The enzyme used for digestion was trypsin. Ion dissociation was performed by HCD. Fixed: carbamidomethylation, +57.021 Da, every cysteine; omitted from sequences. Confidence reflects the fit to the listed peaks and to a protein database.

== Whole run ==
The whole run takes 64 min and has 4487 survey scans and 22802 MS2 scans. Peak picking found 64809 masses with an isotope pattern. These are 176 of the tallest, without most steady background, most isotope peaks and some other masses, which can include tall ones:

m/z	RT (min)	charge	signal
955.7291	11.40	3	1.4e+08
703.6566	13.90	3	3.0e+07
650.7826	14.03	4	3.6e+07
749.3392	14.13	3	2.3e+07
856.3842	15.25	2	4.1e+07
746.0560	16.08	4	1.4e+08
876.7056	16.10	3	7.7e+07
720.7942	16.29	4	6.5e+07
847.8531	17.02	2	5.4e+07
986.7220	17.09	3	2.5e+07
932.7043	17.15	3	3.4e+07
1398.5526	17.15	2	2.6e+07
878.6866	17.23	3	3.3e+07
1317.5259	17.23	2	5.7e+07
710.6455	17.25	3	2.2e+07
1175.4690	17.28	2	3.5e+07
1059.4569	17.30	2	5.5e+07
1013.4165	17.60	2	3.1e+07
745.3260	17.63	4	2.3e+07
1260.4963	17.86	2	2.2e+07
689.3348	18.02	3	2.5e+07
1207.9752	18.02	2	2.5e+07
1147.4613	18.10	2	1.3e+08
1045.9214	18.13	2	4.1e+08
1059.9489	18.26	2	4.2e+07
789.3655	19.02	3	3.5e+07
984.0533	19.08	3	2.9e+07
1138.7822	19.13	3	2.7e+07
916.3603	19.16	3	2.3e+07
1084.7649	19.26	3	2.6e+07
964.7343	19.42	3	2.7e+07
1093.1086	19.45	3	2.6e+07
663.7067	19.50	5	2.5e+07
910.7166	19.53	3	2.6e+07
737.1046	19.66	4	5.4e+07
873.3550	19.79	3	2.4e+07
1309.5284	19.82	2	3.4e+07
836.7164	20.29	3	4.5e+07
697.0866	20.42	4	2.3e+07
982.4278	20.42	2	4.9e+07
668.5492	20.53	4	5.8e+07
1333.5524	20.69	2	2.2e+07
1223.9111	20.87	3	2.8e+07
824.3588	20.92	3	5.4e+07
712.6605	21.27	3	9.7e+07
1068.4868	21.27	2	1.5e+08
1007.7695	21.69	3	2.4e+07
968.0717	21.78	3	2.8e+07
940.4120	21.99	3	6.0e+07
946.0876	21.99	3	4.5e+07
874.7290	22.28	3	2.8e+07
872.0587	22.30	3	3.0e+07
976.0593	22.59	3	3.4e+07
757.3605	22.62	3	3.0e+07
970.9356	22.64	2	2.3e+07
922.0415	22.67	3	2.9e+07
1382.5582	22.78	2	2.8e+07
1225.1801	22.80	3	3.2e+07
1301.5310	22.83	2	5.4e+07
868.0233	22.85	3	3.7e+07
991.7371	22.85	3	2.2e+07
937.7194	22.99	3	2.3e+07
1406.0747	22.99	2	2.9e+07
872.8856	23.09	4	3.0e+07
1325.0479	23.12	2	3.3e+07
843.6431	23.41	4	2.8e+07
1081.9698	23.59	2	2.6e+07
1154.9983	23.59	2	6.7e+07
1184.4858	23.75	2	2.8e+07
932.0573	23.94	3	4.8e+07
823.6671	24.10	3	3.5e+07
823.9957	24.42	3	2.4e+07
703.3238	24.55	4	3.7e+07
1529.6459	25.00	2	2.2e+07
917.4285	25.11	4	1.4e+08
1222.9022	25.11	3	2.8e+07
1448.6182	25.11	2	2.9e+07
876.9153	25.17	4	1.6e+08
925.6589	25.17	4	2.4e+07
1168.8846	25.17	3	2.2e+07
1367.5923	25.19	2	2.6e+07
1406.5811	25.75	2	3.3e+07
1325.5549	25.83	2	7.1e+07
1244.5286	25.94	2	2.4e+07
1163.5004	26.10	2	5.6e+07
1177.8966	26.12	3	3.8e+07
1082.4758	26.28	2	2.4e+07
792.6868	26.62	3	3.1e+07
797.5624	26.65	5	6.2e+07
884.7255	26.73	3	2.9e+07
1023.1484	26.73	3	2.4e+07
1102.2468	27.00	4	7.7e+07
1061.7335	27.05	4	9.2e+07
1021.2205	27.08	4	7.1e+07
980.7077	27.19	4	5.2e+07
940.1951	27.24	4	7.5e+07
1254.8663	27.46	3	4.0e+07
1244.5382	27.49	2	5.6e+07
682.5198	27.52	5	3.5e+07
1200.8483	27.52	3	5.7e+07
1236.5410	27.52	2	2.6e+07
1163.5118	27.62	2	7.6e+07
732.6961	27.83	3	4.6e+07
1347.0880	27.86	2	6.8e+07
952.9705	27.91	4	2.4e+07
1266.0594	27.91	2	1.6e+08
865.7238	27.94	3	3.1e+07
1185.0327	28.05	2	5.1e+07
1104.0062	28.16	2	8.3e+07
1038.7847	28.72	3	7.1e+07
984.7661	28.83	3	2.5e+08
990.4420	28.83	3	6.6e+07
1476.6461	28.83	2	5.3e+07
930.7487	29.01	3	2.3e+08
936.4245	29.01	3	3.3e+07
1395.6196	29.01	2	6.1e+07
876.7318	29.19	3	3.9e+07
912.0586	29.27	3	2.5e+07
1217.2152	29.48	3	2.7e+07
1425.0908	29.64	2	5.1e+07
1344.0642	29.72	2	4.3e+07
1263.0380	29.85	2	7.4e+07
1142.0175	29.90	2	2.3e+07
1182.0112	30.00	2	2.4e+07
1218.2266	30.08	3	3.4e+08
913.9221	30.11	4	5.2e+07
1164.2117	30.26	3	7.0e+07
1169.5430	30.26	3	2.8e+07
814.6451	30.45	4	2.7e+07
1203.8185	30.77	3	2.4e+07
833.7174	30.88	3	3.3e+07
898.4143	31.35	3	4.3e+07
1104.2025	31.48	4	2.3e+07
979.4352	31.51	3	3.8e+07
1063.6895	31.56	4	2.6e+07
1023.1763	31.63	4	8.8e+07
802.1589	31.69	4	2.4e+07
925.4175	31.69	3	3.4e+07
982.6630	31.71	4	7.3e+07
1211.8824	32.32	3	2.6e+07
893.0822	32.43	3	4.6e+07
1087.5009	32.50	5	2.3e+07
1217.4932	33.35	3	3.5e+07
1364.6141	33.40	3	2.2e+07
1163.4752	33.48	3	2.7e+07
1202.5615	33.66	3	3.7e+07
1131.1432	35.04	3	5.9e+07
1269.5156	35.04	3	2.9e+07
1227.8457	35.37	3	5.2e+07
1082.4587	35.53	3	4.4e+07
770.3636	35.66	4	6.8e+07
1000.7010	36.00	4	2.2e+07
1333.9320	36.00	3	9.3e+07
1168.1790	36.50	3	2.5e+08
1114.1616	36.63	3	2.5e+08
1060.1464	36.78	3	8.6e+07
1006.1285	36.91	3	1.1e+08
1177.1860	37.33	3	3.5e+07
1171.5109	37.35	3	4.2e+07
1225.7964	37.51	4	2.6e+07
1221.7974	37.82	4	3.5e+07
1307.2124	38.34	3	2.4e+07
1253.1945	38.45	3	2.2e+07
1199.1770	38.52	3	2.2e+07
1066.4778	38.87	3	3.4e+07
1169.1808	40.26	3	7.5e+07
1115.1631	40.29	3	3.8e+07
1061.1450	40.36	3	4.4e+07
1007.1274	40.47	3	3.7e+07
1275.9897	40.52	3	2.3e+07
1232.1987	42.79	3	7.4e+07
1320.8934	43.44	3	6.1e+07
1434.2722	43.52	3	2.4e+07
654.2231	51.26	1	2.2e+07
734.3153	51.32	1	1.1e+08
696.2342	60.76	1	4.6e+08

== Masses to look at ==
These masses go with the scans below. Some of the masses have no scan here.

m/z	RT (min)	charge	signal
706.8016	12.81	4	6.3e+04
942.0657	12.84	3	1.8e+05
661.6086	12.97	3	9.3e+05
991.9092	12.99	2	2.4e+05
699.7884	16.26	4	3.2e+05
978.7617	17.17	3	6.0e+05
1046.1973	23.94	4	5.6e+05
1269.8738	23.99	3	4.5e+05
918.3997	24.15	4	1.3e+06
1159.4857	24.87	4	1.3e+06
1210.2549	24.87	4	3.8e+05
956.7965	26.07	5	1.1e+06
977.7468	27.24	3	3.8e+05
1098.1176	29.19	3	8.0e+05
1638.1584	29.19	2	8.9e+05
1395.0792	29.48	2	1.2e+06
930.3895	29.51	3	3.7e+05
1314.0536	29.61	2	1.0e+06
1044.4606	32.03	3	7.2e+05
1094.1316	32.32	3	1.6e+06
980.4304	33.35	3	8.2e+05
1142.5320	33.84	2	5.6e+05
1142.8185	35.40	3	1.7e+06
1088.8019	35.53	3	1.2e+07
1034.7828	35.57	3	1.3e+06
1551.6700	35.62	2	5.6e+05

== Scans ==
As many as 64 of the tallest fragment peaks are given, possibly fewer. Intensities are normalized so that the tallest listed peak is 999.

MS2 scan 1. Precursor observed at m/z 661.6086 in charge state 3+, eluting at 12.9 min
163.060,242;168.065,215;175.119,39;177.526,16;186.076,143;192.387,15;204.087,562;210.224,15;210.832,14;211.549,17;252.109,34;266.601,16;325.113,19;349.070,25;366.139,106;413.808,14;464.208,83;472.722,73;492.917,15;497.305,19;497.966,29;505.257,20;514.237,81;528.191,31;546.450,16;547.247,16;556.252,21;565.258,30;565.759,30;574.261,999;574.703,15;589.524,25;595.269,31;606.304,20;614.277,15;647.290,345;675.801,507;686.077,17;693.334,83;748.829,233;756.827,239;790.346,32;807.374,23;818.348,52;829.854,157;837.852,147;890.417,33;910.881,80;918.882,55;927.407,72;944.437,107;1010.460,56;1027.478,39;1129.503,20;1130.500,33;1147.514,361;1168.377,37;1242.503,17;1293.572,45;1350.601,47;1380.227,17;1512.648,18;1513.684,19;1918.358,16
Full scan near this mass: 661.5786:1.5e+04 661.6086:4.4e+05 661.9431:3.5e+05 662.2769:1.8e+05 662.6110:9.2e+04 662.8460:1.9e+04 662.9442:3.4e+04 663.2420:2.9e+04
Fragment ions: y1 = 175.119; y4 = 505.257; y5 = 606.304; y6 = 693.334; y7 = 807.374; b2 = 252.109; y7-17 = 790.346; ox HexNAc-2H2O = 168.065; ox HexNAc-H2O = 186.076; ox HexNAc = 204.087; ox HexHexNAc = 366.139; Y0^2 = 472.722; ox Hex2HexNAc = 528.191; Y1^2 = 574.261; Y1+Fuc^2 = 647.290; Y2^2 = 675.801; Y2+Fuc^2 = 748.829; Y3^2 = 756.827; Y4^2 = 837.852; Y5^2 = 918.882; Y0 = 944.437; Y1 = 1147.514; Y1+Fuc = 1293.572; Y2 = 1350.601; Y3 = 1512.648
Proposed sequence: HN(+1038.38)STGCLR
Probability correct: 90%

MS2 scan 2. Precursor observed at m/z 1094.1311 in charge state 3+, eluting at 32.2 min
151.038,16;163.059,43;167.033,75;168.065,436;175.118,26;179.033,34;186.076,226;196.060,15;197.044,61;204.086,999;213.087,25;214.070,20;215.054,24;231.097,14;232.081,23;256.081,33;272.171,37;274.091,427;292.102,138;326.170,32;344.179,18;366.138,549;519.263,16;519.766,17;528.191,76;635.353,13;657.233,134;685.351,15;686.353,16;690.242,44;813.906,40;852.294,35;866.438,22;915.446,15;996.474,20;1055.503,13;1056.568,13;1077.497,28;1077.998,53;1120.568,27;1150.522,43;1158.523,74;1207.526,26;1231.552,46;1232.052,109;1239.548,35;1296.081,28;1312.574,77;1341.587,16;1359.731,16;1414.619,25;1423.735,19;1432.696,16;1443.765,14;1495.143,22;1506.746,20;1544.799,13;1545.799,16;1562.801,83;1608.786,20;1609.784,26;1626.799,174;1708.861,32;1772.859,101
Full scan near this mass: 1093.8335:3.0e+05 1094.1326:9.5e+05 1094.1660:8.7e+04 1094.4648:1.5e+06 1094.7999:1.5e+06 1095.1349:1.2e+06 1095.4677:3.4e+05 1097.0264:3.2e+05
Fragment ions: y1 = 175.118; y5 = 635.353; b2 = 231.097; b3 = 344.179; b2-18 = 213.087; b3-18 = 326.170; ox HexNAc-2H2O = 168.065; ox HexNAc-H2O = 186.076; ox HexNAc = 204.086; ox NeuAc-H2O = 274.091; ox NeuAc = 292.102; ox HexHexNAc = 366.138; ox Hex2HexNAc = 528.191; ox HexHexNAcNeuAc = 657.233; Y1^2 = 813.906; Y2^2 = 915.446; Y3^2 = 996.474; Y4^2 = 1077.497; Y5^2 = 1158.523; Y0 = 1423.735; Y1 = 1626.799; Y1+Fuc = 1772.859; Y4^2 isotope = 1077.998
Proposed sequence: ETIYPN(+1856.66)ASLLM(+15.99)R
Probability correct: 90%

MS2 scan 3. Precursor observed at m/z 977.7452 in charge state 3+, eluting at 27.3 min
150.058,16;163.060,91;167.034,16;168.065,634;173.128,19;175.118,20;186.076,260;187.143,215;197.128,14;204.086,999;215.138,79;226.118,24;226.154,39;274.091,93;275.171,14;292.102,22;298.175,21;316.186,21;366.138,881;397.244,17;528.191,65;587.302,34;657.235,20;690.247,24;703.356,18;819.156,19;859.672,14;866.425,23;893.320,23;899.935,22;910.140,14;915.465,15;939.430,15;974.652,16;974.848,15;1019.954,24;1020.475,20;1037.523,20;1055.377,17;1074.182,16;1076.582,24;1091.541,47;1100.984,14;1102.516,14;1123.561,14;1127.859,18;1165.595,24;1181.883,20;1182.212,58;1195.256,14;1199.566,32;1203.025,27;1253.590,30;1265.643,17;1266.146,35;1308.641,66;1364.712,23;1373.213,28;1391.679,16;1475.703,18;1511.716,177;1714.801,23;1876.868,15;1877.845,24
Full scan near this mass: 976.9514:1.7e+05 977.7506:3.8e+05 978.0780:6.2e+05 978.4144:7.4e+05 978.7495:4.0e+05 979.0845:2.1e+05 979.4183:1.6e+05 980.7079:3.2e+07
Fragment ions: y3 = 275.171; y7 = 703.356; y8 = 866.425; y11 = 1123.561; ox HexNAc-2H2O = 168.065; ox HexNAc-H2O = 186.076; ox HexNAc = 204.086; ox HexHexNAc = 366.138; ox Hex2HexNAc = 528.191; Y4^2 = 1019.954; Y5^2 = 1100.984; Y0 = 1308.641; Y1 = 1511.716; Y2 = 1714.801; Y3 = 1876.868
Proposed sequence: NASGIYAEIDGAK carrying about 1623 Da of N-glycan of unsettled composition
Probability correct: 90%

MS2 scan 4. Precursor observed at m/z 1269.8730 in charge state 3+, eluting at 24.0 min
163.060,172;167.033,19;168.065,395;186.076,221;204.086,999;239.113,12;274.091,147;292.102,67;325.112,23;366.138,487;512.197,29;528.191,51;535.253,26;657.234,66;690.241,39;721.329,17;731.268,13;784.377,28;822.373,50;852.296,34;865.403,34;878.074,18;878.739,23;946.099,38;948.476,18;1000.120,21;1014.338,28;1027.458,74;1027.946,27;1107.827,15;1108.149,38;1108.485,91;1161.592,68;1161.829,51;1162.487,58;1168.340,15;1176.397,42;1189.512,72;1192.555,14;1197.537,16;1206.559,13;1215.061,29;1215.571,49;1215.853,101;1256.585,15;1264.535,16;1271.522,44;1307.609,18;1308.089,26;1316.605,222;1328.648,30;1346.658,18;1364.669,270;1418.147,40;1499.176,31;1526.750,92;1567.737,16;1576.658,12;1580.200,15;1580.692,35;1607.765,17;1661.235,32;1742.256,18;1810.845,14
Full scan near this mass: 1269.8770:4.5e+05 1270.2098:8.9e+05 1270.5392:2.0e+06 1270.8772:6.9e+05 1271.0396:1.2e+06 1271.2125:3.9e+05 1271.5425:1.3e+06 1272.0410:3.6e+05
Fragment ions: nothing assigned
Proposed sequence: none found

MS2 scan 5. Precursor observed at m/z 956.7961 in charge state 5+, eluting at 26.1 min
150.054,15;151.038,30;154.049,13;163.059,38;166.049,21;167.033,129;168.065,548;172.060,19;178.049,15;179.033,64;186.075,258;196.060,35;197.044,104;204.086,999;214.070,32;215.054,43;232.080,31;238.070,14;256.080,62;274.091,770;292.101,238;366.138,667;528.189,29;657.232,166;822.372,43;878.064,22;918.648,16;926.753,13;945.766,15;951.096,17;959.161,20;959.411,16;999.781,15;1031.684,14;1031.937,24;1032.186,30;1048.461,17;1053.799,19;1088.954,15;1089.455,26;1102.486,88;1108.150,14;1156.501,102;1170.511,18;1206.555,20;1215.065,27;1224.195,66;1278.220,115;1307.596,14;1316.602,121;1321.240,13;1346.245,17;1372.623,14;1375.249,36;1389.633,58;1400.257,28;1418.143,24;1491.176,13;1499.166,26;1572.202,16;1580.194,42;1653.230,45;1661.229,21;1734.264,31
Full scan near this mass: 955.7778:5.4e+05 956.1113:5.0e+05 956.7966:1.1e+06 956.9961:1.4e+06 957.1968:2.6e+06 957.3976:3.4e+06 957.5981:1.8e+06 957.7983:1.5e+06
Fragment ions: nothing assigned
Proposed sequence: no reliable match

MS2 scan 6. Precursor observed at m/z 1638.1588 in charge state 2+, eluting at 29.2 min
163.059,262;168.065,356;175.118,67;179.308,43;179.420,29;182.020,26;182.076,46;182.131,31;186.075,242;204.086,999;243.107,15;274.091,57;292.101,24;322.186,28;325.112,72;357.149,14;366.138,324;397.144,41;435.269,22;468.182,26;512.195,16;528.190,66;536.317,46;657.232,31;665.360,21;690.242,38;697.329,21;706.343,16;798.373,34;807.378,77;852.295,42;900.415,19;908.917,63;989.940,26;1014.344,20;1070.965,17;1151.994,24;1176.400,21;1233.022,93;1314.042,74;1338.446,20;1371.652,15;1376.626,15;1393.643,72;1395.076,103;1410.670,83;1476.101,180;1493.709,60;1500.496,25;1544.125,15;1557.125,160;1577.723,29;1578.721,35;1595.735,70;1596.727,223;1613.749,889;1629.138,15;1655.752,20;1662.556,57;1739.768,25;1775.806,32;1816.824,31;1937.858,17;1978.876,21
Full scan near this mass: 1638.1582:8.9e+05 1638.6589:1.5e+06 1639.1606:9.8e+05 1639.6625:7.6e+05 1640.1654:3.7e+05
Fragment ions: y1 = 175.118; y2 = 322.186; y3 = 435.269; y4 = 536.317; y5 = 665.360; b2 = 243.107; b3 = 357.149; b4-17 = 397.144; b5-17 = 468.182; ox HexNAc-2H2O = 168.065; ox HexNAc-H2O = 186.075; ox HexNAc = 204.086; ox HexHexNAc = 366.138; ox Hex2HexNAc = 528.190; Y1^2 = 807.378; Y2^2 = 908.917; Y3^2 = 989.940; Y4^2 = 1070.965; Y5^2 = 1151.994; Y0 = 1410.670; Y1 = 1613.749; Y2 = 1816.824; Y3 = 1978.876
Proposed sequence: QNNGAFNETLFR carrying about 1865 Da of N-glycan of unsettled composition
Probability correct: 90%

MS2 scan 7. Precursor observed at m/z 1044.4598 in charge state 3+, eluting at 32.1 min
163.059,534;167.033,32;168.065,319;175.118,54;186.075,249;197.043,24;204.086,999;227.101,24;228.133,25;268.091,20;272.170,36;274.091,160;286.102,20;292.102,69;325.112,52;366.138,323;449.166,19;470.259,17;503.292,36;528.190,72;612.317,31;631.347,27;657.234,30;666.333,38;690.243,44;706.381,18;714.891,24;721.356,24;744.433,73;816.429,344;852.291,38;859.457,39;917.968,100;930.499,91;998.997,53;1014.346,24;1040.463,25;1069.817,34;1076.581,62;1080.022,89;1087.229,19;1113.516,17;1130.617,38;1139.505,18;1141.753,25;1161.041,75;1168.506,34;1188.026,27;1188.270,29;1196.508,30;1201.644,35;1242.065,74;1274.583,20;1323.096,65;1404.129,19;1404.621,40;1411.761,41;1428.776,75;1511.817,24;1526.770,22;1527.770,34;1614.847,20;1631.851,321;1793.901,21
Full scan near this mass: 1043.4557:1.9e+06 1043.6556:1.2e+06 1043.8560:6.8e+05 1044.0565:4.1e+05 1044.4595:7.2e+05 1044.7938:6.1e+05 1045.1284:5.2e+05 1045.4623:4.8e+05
Fragment ions: y1 = 175.118; y4 = 503.292; y5 = 631.347; y6 = 744.433; y7 = 859.457; y8 = 930.499; y10 = 1130.617; y11 = 1201.644; b2 = 228.133; ox HexNAc-2H2O = 168.065; ox HexNAc-H2O = 186.075; ox HexNAc = 204.086; ox HexHexNAc = 366.138; ox Hex2HexNAc = 528.190; Y2^3 = 612.317; Y3^3 = 666.333; Y0^2 = 714.891; Y1^2 = 816.429; Y2^2 = 917.968; Y3^2 = 998.997; Y4^2 = 1080.022; Y5^2 = 1161.041; Y0 = 1428.776; Y1 = 1631.851
Proposed sequence: LNASIADLQSQLR, glycosylated (about 1703 Da of glycan, composition uncertain)
Probability correct: 90%

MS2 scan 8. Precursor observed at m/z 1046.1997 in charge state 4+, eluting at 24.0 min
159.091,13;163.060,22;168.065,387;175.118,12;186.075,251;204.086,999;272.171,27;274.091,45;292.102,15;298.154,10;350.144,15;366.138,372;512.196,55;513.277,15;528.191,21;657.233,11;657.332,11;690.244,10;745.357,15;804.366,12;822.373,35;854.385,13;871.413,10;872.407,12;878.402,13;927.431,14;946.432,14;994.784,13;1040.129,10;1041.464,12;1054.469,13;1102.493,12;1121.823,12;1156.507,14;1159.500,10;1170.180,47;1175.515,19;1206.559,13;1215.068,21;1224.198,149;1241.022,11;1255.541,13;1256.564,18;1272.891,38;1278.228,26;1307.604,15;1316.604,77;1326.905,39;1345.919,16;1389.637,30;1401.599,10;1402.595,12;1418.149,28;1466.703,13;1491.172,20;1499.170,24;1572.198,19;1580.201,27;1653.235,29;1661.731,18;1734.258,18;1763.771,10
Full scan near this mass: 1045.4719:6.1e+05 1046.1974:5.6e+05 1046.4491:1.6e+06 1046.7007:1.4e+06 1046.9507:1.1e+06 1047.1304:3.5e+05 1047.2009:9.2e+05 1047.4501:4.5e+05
Fragment ions: nothing assigned
Proposed sequence: unidentified

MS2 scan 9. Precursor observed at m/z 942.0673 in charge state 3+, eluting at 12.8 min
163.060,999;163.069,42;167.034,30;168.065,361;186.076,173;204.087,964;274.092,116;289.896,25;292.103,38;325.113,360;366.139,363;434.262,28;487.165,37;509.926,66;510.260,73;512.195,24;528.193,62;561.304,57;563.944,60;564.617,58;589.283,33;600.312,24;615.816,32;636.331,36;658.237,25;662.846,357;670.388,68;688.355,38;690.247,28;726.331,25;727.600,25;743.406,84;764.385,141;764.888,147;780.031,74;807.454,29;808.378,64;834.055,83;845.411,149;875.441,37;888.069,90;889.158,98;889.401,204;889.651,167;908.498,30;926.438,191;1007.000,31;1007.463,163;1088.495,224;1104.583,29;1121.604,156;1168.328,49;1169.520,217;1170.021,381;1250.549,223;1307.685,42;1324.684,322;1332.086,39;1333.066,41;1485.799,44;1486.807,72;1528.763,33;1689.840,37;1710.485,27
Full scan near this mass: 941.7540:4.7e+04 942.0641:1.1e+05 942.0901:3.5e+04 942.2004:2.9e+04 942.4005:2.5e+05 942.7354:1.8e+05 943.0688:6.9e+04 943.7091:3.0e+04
Fragment ions: y4 = 434.262; y6 = 670.388; y7 = 807.454; y8 = 908.498; b5 = 589.283; b6 = 688.355; ox HexNAc-2H2O = 168.065; ox HexNAc-H2O = 186.076; ox HexNAc = 204.087; ox HexHexNAc = 366.139; Y2^3 = 509.926; ox Hex2HexNAc = 528.193; Y0^2 = 561.304; Y3^3 = 563.944; Y1^2 = 662.846; Y2^2 = 764.385; Y3^2 = 845.411; Y4^2 = 926.438; Y5^2 = 1007.463; Y0 = 1121.604; Y1 = 1324.684; Y3 = 1689.840; Y2^3 isotope = 510.260; Y2^2 isotope = 764.888
Proposed sequence: NVTHHVSVTK plus an N-glycan near 1703 Da; its composition is open
Probability correct: 90%

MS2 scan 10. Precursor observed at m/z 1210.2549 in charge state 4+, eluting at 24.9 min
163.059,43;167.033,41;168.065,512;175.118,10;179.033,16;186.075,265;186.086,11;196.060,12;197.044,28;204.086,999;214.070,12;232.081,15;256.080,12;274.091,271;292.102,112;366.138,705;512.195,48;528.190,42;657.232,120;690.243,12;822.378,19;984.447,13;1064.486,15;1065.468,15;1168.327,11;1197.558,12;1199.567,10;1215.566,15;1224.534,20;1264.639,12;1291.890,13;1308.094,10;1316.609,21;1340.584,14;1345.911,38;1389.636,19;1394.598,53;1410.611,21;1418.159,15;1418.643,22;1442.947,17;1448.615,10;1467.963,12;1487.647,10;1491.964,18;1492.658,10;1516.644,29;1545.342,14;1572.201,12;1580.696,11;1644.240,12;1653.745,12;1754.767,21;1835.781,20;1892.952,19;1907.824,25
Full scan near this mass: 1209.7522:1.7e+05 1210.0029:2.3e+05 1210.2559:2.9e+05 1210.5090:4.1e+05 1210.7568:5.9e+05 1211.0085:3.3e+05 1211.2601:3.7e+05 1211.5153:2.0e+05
Fragment ions: nothing assigned
Proposed sequence: unassigned

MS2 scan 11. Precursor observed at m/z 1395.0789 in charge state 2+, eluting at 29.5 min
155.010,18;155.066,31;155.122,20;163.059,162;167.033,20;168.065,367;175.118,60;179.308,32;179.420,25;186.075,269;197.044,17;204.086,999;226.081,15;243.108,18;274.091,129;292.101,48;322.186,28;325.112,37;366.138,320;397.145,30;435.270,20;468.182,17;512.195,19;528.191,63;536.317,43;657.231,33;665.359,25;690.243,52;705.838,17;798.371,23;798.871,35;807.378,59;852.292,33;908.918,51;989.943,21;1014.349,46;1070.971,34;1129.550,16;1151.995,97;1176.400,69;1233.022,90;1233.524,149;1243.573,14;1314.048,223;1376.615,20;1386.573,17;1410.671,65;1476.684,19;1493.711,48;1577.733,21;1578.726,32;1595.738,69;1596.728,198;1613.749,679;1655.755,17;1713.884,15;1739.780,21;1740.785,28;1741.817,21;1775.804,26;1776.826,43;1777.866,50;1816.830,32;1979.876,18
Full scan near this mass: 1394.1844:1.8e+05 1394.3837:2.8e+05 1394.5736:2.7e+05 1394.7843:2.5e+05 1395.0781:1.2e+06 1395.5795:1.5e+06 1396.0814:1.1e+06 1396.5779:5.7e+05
Fragment ions: y1 = 175.118; y2 = 322.186; y3 = 435.270; y4 = 536.317; y5 = 665.359; b2 = 243.108; b2-17 = 226.081; b4-17 = 397.145; b5-17 = 468.182; ox HexNAc-2H2O = 168.065; ox HexNAc-H2O = 186.075; ox HexNAc = 204.086; ox HexHexNAc = 366.138; ox Hex2HexNAc = 528.191; Y0^2 = 705.838; Y1^2 = 807.378; Y2^2 = 908.918; Y3^2 = 989.943; Y4^2 = 1070.971; Y5^2 = 1151.995; Y0 = 1410.671; Y1 = 1613.749; Y2 = 1816.830
Proposed sequence: QNNGAFNETLFR plus an N-glycan near 1378 Da; its composition is open
Probability correct: 90%

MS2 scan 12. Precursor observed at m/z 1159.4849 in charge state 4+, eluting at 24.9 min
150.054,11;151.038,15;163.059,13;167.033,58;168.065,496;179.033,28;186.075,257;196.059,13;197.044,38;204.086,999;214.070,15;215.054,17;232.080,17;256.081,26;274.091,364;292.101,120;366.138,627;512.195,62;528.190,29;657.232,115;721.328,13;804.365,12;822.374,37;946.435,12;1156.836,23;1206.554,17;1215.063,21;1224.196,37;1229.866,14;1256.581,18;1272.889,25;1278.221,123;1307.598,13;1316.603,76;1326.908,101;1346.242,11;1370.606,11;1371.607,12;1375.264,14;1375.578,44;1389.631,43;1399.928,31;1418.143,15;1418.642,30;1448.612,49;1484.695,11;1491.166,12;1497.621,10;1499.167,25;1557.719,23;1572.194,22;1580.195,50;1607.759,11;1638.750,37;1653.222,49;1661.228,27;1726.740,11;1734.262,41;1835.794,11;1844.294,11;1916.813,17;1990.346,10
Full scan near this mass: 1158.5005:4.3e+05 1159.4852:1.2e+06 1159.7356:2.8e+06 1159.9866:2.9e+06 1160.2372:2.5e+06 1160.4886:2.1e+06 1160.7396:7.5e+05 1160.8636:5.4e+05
Fragment ions: y8 = 946.435; y14 = 1607.759; b6 = 721.328; b7 = 822.374; b12 = 1370.606; b7-18 = 804.365; ox HexNAc-2H2O = 168.065; ox HexNAc-H2O = 186.075; ox HexNAc = 204.086; ox NeuAc-H2O = 274.091; ox NeuAc = 292.101; ox HexHexNAc = 366.138; ox HexHexNAcFuc = 512.195; ox Hex2HexNAc = 528.190; ox HexHexNAcNeuAc = 657.232; Y0^2 = 1215.063; Y1^2 = 1316.603; Y1+Fuc^2 = 1389.631; Y2^2 = 1418.143; Y2+Fuc^2 = 1491.166; Y3^2 = 1499.167; Y4^2 = 1580.195; Y5^2 = 1661.228; b12 isotope = 1371.607; Y2^2 isotope = 1418.642
Proposed sequence: FTFTSHTPGEHQICLHSNSTK with an N-glycan of about 2206 Da, composition not settled
Probability correct: 90%

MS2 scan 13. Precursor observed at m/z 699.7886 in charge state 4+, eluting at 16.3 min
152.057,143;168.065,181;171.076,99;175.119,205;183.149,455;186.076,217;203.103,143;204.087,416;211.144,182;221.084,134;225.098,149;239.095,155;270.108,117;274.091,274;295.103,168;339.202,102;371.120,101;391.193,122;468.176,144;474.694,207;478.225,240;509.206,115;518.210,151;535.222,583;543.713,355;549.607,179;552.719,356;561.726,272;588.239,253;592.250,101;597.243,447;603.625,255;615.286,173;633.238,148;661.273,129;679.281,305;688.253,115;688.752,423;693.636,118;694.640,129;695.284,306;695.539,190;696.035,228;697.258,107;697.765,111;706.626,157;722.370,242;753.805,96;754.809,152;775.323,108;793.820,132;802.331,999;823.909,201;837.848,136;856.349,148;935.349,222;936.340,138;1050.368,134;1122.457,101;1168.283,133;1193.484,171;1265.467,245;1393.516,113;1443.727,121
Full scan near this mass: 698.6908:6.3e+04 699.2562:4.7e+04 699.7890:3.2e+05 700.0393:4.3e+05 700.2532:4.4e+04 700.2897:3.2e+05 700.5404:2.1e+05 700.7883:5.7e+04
Fragment ions: y1 = 175.119; y3 = 391.193; y4 = 478.225; y5 = 615.286; y6 = 775.323; y7 = 935.349; y7^2 = 468.176; y8 = 1050.368; y10 = 1265.467; y10^2 = 633.238; y11 = 1393.516; y11^2 = 697.258; y12^2 = 753.805; y13^2 = 802.331; y13^3 = 535.222; y14^2 = 837.848; y19^3 = 706.626; b5 = 592.250; b6 = 679.281; b9^2 = 474.694; b10^2 = 518.210; b11 = 1122.457; b11^2 = 561.726; b12 = 1193.484; b12^2 = 597.243; y11-18^2 = 688.253; y11-17^2 = 688.752; y13-17^2 = 793.820; b6-18 = 661.273; b10-18^2 = 509.206; b11-18^2 = 552.719; b12-18^2 = 588.239; a2 = 203.103; p-18^4 = 695.284; p-17^4 = 695.539; int(PI-28) = 183.149; int(PI) = 211.144; int(HS) = 225.098; int(PGD) = 270.108; int(PIQ) = 339.202; y11^2 isotope = 697.765
Proposed sequence: TEHSHSPGDSSAPIQNTDCCHSSER
Probability correct: 99%

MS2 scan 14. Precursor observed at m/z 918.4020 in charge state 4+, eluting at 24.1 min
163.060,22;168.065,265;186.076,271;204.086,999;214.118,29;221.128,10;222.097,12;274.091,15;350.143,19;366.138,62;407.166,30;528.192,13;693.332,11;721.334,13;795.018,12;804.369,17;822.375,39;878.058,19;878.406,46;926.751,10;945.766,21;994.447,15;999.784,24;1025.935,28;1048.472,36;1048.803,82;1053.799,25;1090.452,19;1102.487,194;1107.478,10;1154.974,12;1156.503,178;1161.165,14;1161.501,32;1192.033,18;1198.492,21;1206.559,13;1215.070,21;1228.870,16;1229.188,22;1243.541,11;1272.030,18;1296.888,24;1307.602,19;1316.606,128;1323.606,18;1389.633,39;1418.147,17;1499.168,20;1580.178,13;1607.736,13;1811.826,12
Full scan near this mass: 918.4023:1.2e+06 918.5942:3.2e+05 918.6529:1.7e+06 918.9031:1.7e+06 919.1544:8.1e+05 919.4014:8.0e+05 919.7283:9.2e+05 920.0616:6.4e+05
Fragment ions: nothing assigned
Proposed sequence: unknown

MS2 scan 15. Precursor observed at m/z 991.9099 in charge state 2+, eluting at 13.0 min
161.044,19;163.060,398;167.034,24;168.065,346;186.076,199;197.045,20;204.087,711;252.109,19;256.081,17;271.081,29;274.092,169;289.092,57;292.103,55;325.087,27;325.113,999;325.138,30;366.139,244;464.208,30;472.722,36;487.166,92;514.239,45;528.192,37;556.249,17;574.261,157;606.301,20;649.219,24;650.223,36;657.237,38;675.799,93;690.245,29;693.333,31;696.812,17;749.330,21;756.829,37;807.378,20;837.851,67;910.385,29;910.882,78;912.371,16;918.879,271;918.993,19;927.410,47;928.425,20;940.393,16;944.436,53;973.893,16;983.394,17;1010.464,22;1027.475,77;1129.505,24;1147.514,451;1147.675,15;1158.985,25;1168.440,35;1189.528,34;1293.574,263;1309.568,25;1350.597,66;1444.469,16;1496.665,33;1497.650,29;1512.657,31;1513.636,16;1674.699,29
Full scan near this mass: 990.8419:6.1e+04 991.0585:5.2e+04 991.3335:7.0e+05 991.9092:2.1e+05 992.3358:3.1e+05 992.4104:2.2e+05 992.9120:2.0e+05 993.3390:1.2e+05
Fragment ions: y5 = 606.301; y6 = 693.333; y7 = 807.378; b2 = 252.109; b6 = 657.237; ox HexNAc-2H2O = 168.065; ox HexNAc-H2O = 186.076; ox HexNAc = 204.087; ox HexHexNAc = 366.139; Y0^2 = 472.722; ox Hex2HexNAc = 528.192; Y1^2 = 574.261; Y2^2 = 675.799; Y3^2 = 756.829; Y4^2 = 837.851; Y5^2 = 918.879; Y0 = 944.436; Y1 = 1147.514; Y1+Fuc = 1293.574; Y2 = 1350.597; Y2+Fuc = 1496.665; Y3 = 1512.657; Y4 = 1674.699
Proposed sequence: HNSTGCLR, glycosylated (about 1038 Da of glycan, composition uncertain)
Probability correct: 90%

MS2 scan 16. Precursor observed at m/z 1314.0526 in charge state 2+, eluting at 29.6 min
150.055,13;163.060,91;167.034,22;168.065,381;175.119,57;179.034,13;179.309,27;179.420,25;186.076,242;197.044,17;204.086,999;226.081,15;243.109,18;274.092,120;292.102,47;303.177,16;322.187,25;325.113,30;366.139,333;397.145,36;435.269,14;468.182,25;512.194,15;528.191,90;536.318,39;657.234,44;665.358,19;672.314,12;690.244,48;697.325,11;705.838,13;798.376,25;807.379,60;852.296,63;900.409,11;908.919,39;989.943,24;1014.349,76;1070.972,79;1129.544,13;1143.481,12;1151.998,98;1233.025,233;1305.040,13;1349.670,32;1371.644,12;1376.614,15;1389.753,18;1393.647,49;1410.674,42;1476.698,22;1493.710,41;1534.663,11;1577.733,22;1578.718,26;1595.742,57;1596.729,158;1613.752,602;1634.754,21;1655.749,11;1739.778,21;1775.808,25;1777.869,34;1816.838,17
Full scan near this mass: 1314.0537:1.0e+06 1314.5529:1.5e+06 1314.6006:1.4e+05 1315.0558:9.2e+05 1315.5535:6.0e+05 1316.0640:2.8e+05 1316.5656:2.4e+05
Fragment ions: y1 = 175.119; y2 = 322.187; y3 = 435.269; y4 = 536.318; y5 = 665.358; b2 = 243.109; b2-17 = 226.081; b4-17 = 397.145; b5-17 = 468.182; ox HexNAc-2H2O = 168.065; ox HexNAc-H2O = 186.076; ox HexNAc = 204.086; ox HexHexNAc = 366.139; ox Hex2HexNAc = 528.191; Y0^2 = 705.838; Y1^2 = 807.379; Y2^2 = 908.919; Y3^2 = 989.943; Y4^2 = 1070.972; Y5^2 = 1151.998; Y0 = 1410.674; Y1 = 1613.752; Y2 = 1816.838
Proposed sequence: QNNGAFNETLFR plus an N-glycan near 1216 Da; its composition is open
Probability correct: 90%

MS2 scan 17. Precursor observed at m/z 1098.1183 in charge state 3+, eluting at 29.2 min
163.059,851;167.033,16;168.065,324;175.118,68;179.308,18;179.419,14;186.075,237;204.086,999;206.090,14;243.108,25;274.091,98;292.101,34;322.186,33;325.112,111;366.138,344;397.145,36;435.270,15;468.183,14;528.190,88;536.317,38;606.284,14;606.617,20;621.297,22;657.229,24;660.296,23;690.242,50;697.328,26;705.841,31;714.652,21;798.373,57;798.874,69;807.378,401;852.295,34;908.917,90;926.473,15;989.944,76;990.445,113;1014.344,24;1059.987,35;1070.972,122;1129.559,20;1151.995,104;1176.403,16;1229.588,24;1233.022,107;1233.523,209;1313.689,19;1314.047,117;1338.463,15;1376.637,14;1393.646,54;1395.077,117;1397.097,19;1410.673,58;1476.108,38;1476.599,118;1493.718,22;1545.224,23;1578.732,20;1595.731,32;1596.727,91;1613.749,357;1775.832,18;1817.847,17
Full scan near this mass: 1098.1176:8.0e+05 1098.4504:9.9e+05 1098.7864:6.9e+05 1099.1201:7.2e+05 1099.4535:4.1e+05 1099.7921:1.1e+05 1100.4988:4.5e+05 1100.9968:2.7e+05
Fragment ions: y1 = 175.118; y2 = 322.186; y3 = 435.270; y4 = 536.317; y7 = 926.473; b2 = 243.108; b4-17 = 397.145; b5-17 = 468.183; ox HexNAc-2H2O = 168.065; ox HexNAc-H2O = 186.075; ox HexNAc = 204.086; ox NeuAc-H2O = 274.091; ox NeuAc = 292.101; ox HexHexNAc = 366.138; ox Hex2HexNAc = 528.190; Y2^3 = 606.284; ox HexHexNAcNeuAc = 657.229; Y3^3 = 660.296; Y0^2 = 705.841; Y1^2 = 807.378; Y2^2 = 908.917; Y3^2 = 989.944; Y4^2 = 1070.972; Y5^2 = 1151.995; Y0 = 1410.673; Y1 = 1613.749; Y2^3 isotope = 606.617; Y3^2 isotope = 990.445
Proposed sequence: QNNGAFNETLFR carrying about 1882 Da of N-glycan of unsettled composition
Probability correct: 90%

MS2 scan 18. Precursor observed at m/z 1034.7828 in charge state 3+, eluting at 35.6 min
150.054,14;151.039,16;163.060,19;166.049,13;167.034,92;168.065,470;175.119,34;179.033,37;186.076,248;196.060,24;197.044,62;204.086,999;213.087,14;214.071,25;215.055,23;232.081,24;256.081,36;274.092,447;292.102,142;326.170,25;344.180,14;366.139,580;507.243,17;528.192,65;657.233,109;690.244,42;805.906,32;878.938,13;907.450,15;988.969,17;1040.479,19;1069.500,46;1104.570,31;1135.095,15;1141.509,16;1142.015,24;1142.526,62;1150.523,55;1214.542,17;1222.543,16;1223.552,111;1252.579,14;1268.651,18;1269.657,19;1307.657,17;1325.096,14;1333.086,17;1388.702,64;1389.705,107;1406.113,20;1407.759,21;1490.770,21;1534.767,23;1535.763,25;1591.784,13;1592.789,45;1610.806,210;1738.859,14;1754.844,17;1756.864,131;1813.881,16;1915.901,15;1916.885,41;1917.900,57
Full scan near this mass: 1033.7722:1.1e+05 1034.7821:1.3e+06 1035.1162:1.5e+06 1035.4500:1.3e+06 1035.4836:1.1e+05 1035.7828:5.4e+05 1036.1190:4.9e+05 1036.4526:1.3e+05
Fragment ions: y1 = 175.119; b3 = 344.180; b4 = 507.243; b2-18 = 213.087; b3-18 = 326.170; ox HexNAc-2H2O = 168.065; ox HexNAc-H2O = 186.076; ox HexNAc = 204.086; ox NeuAc-H2O = 274.092; ox NeuAc = 292.102; ox HexHexNAc = 366.139; ox Hex2HexNAc = 528.192; ox HexHexNAcNeuAc = 657.233; Y1^2 = 805.906; Y1+Fuc^2 = 878.938; Y2^2 = 907.450; Y4^2 = 1069.500; Y5^2 = 1150.523; Y1 = 1610.806; Y1+Fuc = 1756.864; Y2 = 1813.881
Proposed sequence: ETIYPN(+1694.60)ASLLMR
Probability correct: 90%

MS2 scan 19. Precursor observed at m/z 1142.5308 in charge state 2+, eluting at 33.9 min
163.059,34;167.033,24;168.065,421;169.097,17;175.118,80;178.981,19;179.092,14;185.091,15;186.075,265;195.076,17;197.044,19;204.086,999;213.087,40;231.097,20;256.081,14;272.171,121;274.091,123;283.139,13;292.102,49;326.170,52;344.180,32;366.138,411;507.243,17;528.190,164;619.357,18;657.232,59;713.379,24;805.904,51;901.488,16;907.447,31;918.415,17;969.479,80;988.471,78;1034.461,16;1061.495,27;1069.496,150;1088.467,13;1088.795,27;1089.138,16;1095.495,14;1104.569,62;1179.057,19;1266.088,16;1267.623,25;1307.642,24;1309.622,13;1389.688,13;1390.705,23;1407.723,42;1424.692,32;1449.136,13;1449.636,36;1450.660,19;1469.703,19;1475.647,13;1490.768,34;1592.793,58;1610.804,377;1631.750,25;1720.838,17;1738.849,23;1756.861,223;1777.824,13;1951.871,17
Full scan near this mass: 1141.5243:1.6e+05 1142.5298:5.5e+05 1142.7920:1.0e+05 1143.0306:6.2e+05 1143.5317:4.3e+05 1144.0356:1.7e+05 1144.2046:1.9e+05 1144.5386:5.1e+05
Fragment ions: y1 = 175.118; y5 = 619.357; y8 = 901.488; b2 = 231.097; b3 = 344.180; b4 = 507.243; b2-18 = 213.087; b3-18 = 326.170; ox HexNAc-2H2O = 168.065; ox HexNAc-H2O = 186.075; ox HexNAc = 204.086; ox HexHexNAc = 366.138; ox Hex2HexNAc = 528.190; Y1^2 = 805.904; Y2^2 = 907.447; Y3^2 = 988.471; Y4^2 = 1069.496; Y0 = 1407.723; Y1 = 1610.804; Y1+Fuc = 1756.861; int(PNA) = 283.139
Proposed sequence: ETIYPNASLLMR with an N-glycan of about 876 Da, composition not settled
Probability correct: 90%

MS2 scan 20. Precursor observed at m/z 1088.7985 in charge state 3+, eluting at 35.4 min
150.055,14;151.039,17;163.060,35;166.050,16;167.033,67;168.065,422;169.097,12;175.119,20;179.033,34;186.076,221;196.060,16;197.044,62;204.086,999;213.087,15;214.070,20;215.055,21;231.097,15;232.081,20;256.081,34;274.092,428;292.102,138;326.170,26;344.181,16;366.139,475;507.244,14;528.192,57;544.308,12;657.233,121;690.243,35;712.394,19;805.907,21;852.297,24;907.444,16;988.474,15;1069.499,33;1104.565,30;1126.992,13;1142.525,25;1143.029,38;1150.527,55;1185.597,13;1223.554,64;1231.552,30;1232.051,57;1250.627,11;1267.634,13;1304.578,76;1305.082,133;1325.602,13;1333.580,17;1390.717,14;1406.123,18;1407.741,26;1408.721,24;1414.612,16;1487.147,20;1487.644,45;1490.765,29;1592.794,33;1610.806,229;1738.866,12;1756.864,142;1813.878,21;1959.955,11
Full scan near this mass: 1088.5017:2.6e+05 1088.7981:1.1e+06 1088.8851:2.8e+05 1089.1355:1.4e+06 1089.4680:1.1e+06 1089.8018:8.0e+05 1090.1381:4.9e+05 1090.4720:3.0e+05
Fragment ions: y1 = 175.119; b2 = 231.097; b3 = 344.181; b4 = 507.244; b2-18 = 213.087; b3-18 = 326.170; ox HexNAc-2H2O = 168.065; ox HexNAc-H2O = 186.076; ox HexNAc = 204.086; ox NeuAc-H2O = 274.092; ox NeuAc = 292.102; ox HexHexNAc = 366.139; ox Hex2HexNAc = 528.192; ox HexHexNAcNeuAc = 657.233; Y1^2 = 805.907; Y2^2 = 907.444; Y3^2 = 988.474; Y4^2 = 1069.499; Y5^2 = 1150.527; Y0 = 1407.741; Y1 = 1610.806; Y1+Fuc = 1756.864; Y2 = 1813.878; Y2+Fuc = 1959.955
Proposed sequence: ETIYPN(+1856.66)ASLLMR
Probability correct: 90%

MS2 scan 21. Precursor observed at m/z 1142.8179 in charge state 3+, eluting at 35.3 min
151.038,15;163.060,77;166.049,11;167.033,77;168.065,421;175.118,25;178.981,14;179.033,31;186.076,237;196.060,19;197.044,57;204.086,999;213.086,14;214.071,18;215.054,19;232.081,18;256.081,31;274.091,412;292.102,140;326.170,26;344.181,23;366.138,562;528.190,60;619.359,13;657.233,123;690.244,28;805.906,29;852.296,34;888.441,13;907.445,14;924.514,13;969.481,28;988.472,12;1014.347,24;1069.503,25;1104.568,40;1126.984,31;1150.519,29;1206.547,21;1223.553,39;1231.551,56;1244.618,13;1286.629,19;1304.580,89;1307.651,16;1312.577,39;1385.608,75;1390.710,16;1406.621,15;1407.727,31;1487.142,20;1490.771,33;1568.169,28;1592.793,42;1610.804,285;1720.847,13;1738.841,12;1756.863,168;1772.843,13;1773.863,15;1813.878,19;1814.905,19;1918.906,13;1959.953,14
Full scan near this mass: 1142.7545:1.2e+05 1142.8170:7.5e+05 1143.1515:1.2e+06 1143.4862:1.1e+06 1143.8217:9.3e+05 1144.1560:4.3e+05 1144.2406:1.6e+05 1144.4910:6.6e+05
Fragment ions: y1 = 175.118; y5 = 619.359; b3 = 344.181; b2-18 = 213.086; b3-18 = 326.170; ox HexNAc-2H2O = 168.065; ox HexNAc-H2O = 186.076; ox HexNAc = 204.086; ox NeuAc-H2O = 274.091; ox NeuAc = 292.102; ox HexHexNAc = 366.138; ox Hex2HexNAc = 528.190; ox HexHexNAcNeuAc = 657.233; Y1^2 = 805.906; Y2^2 = 907.445; Y3^2 = 988.472; Y4^2 = 1069.503; Y5^2 = 1150.519; Y0 = 1407.727; Y1 = 1610.804; Y1+Fuc = 1756.863; Y2 = 1813.878; Y2+Fuc = 1959.953
Proposed sequence: ETIYPN(+2018.71)ASLLMR
Probability correct: 90%

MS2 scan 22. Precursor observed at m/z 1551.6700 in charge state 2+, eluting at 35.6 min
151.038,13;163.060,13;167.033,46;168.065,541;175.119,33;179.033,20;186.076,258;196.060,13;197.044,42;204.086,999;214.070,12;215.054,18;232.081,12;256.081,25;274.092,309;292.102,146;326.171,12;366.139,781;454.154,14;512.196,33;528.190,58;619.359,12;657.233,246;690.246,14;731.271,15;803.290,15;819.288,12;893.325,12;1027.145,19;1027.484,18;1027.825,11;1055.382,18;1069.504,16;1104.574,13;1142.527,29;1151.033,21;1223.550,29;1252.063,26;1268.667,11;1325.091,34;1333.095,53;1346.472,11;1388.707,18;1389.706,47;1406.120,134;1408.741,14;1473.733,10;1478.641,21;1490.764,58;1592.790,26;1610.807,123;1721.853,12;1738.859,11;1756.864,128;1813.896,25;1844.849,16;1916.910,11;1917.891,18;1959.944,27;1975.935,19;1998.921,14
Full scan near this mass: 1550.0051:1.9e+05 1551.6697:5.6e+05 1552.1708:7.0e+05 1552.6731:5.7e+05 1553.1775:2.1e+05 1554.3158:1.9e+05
Fragment ions: nothing assigned
Proposed sequence: unassigned

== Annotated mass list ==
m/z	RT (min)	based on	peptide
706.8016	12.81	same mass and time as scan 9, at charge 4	NVTHHVSVTK with an N-glycan of about 1703 Da, composition not settled
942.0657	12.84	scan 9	NVTHHVSVTK plus an N-glycan near 1703 Da; its composition is open
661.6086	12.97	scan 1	HN(+1038.38)STGCLR
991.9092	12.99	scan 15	HNSTGCLR plus an N-glycan near 1038 Da; its composition is open
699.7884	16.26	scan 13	TEHSHSPGDSSAPIQNTDCCHSSER
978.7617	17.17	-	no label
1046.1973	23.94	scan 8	no label
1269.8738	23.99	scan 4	no label
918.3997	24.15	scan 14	no label
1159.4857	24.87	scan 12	FTFTSHTPGEHQICLHSNSTK carrying about 2206 Da of N-glycan of unsettled composition
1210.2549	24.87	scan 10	no label
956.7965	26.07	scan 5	no label
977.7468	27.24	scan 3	NASGIYAEIDGAK with an N-glycan of about 1623 Da, composition not settled
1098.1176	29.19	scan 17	QNNGAFNETLFR, glycosylated (about 1882 Da of glycan, composition uncertain)
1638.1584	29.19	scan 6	QNNGAFNETLFR plus an N-glycan near 1865 Da; its composition is open
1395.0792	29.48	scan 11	QNNGAFNETLFR carrying about 1378 Da of N-glycan of unsettled composition
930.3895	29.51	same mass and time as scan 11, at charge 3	QNNGAFNETLFR with an N-glycan of about 1378 Da, composition not settled
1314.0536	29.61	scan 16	QNNGAFNETLFR, glycosylated (about 1216 Da of glycan, composition uncertain)
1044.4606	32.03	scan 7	LNASIADLQSQLR plus an N-glycan near 1703 Da; its composition is open
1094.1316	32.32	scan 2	ETIYPN(+1856.66)ASLLM(+15.99)R
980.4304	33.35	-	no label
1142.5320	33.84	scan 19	ETIYPNASLLMR, glycosylated (about 876 Da of glycan, composition uncertain)
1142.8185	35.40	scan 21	ETIYPN(+2018.71)ASLLMR
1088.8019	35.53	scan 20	ETIYPN(+1856.66)ASLLMR
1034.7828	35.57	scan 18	ETIYPN(+1694.60)ASLLMR
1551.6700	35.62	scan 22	no label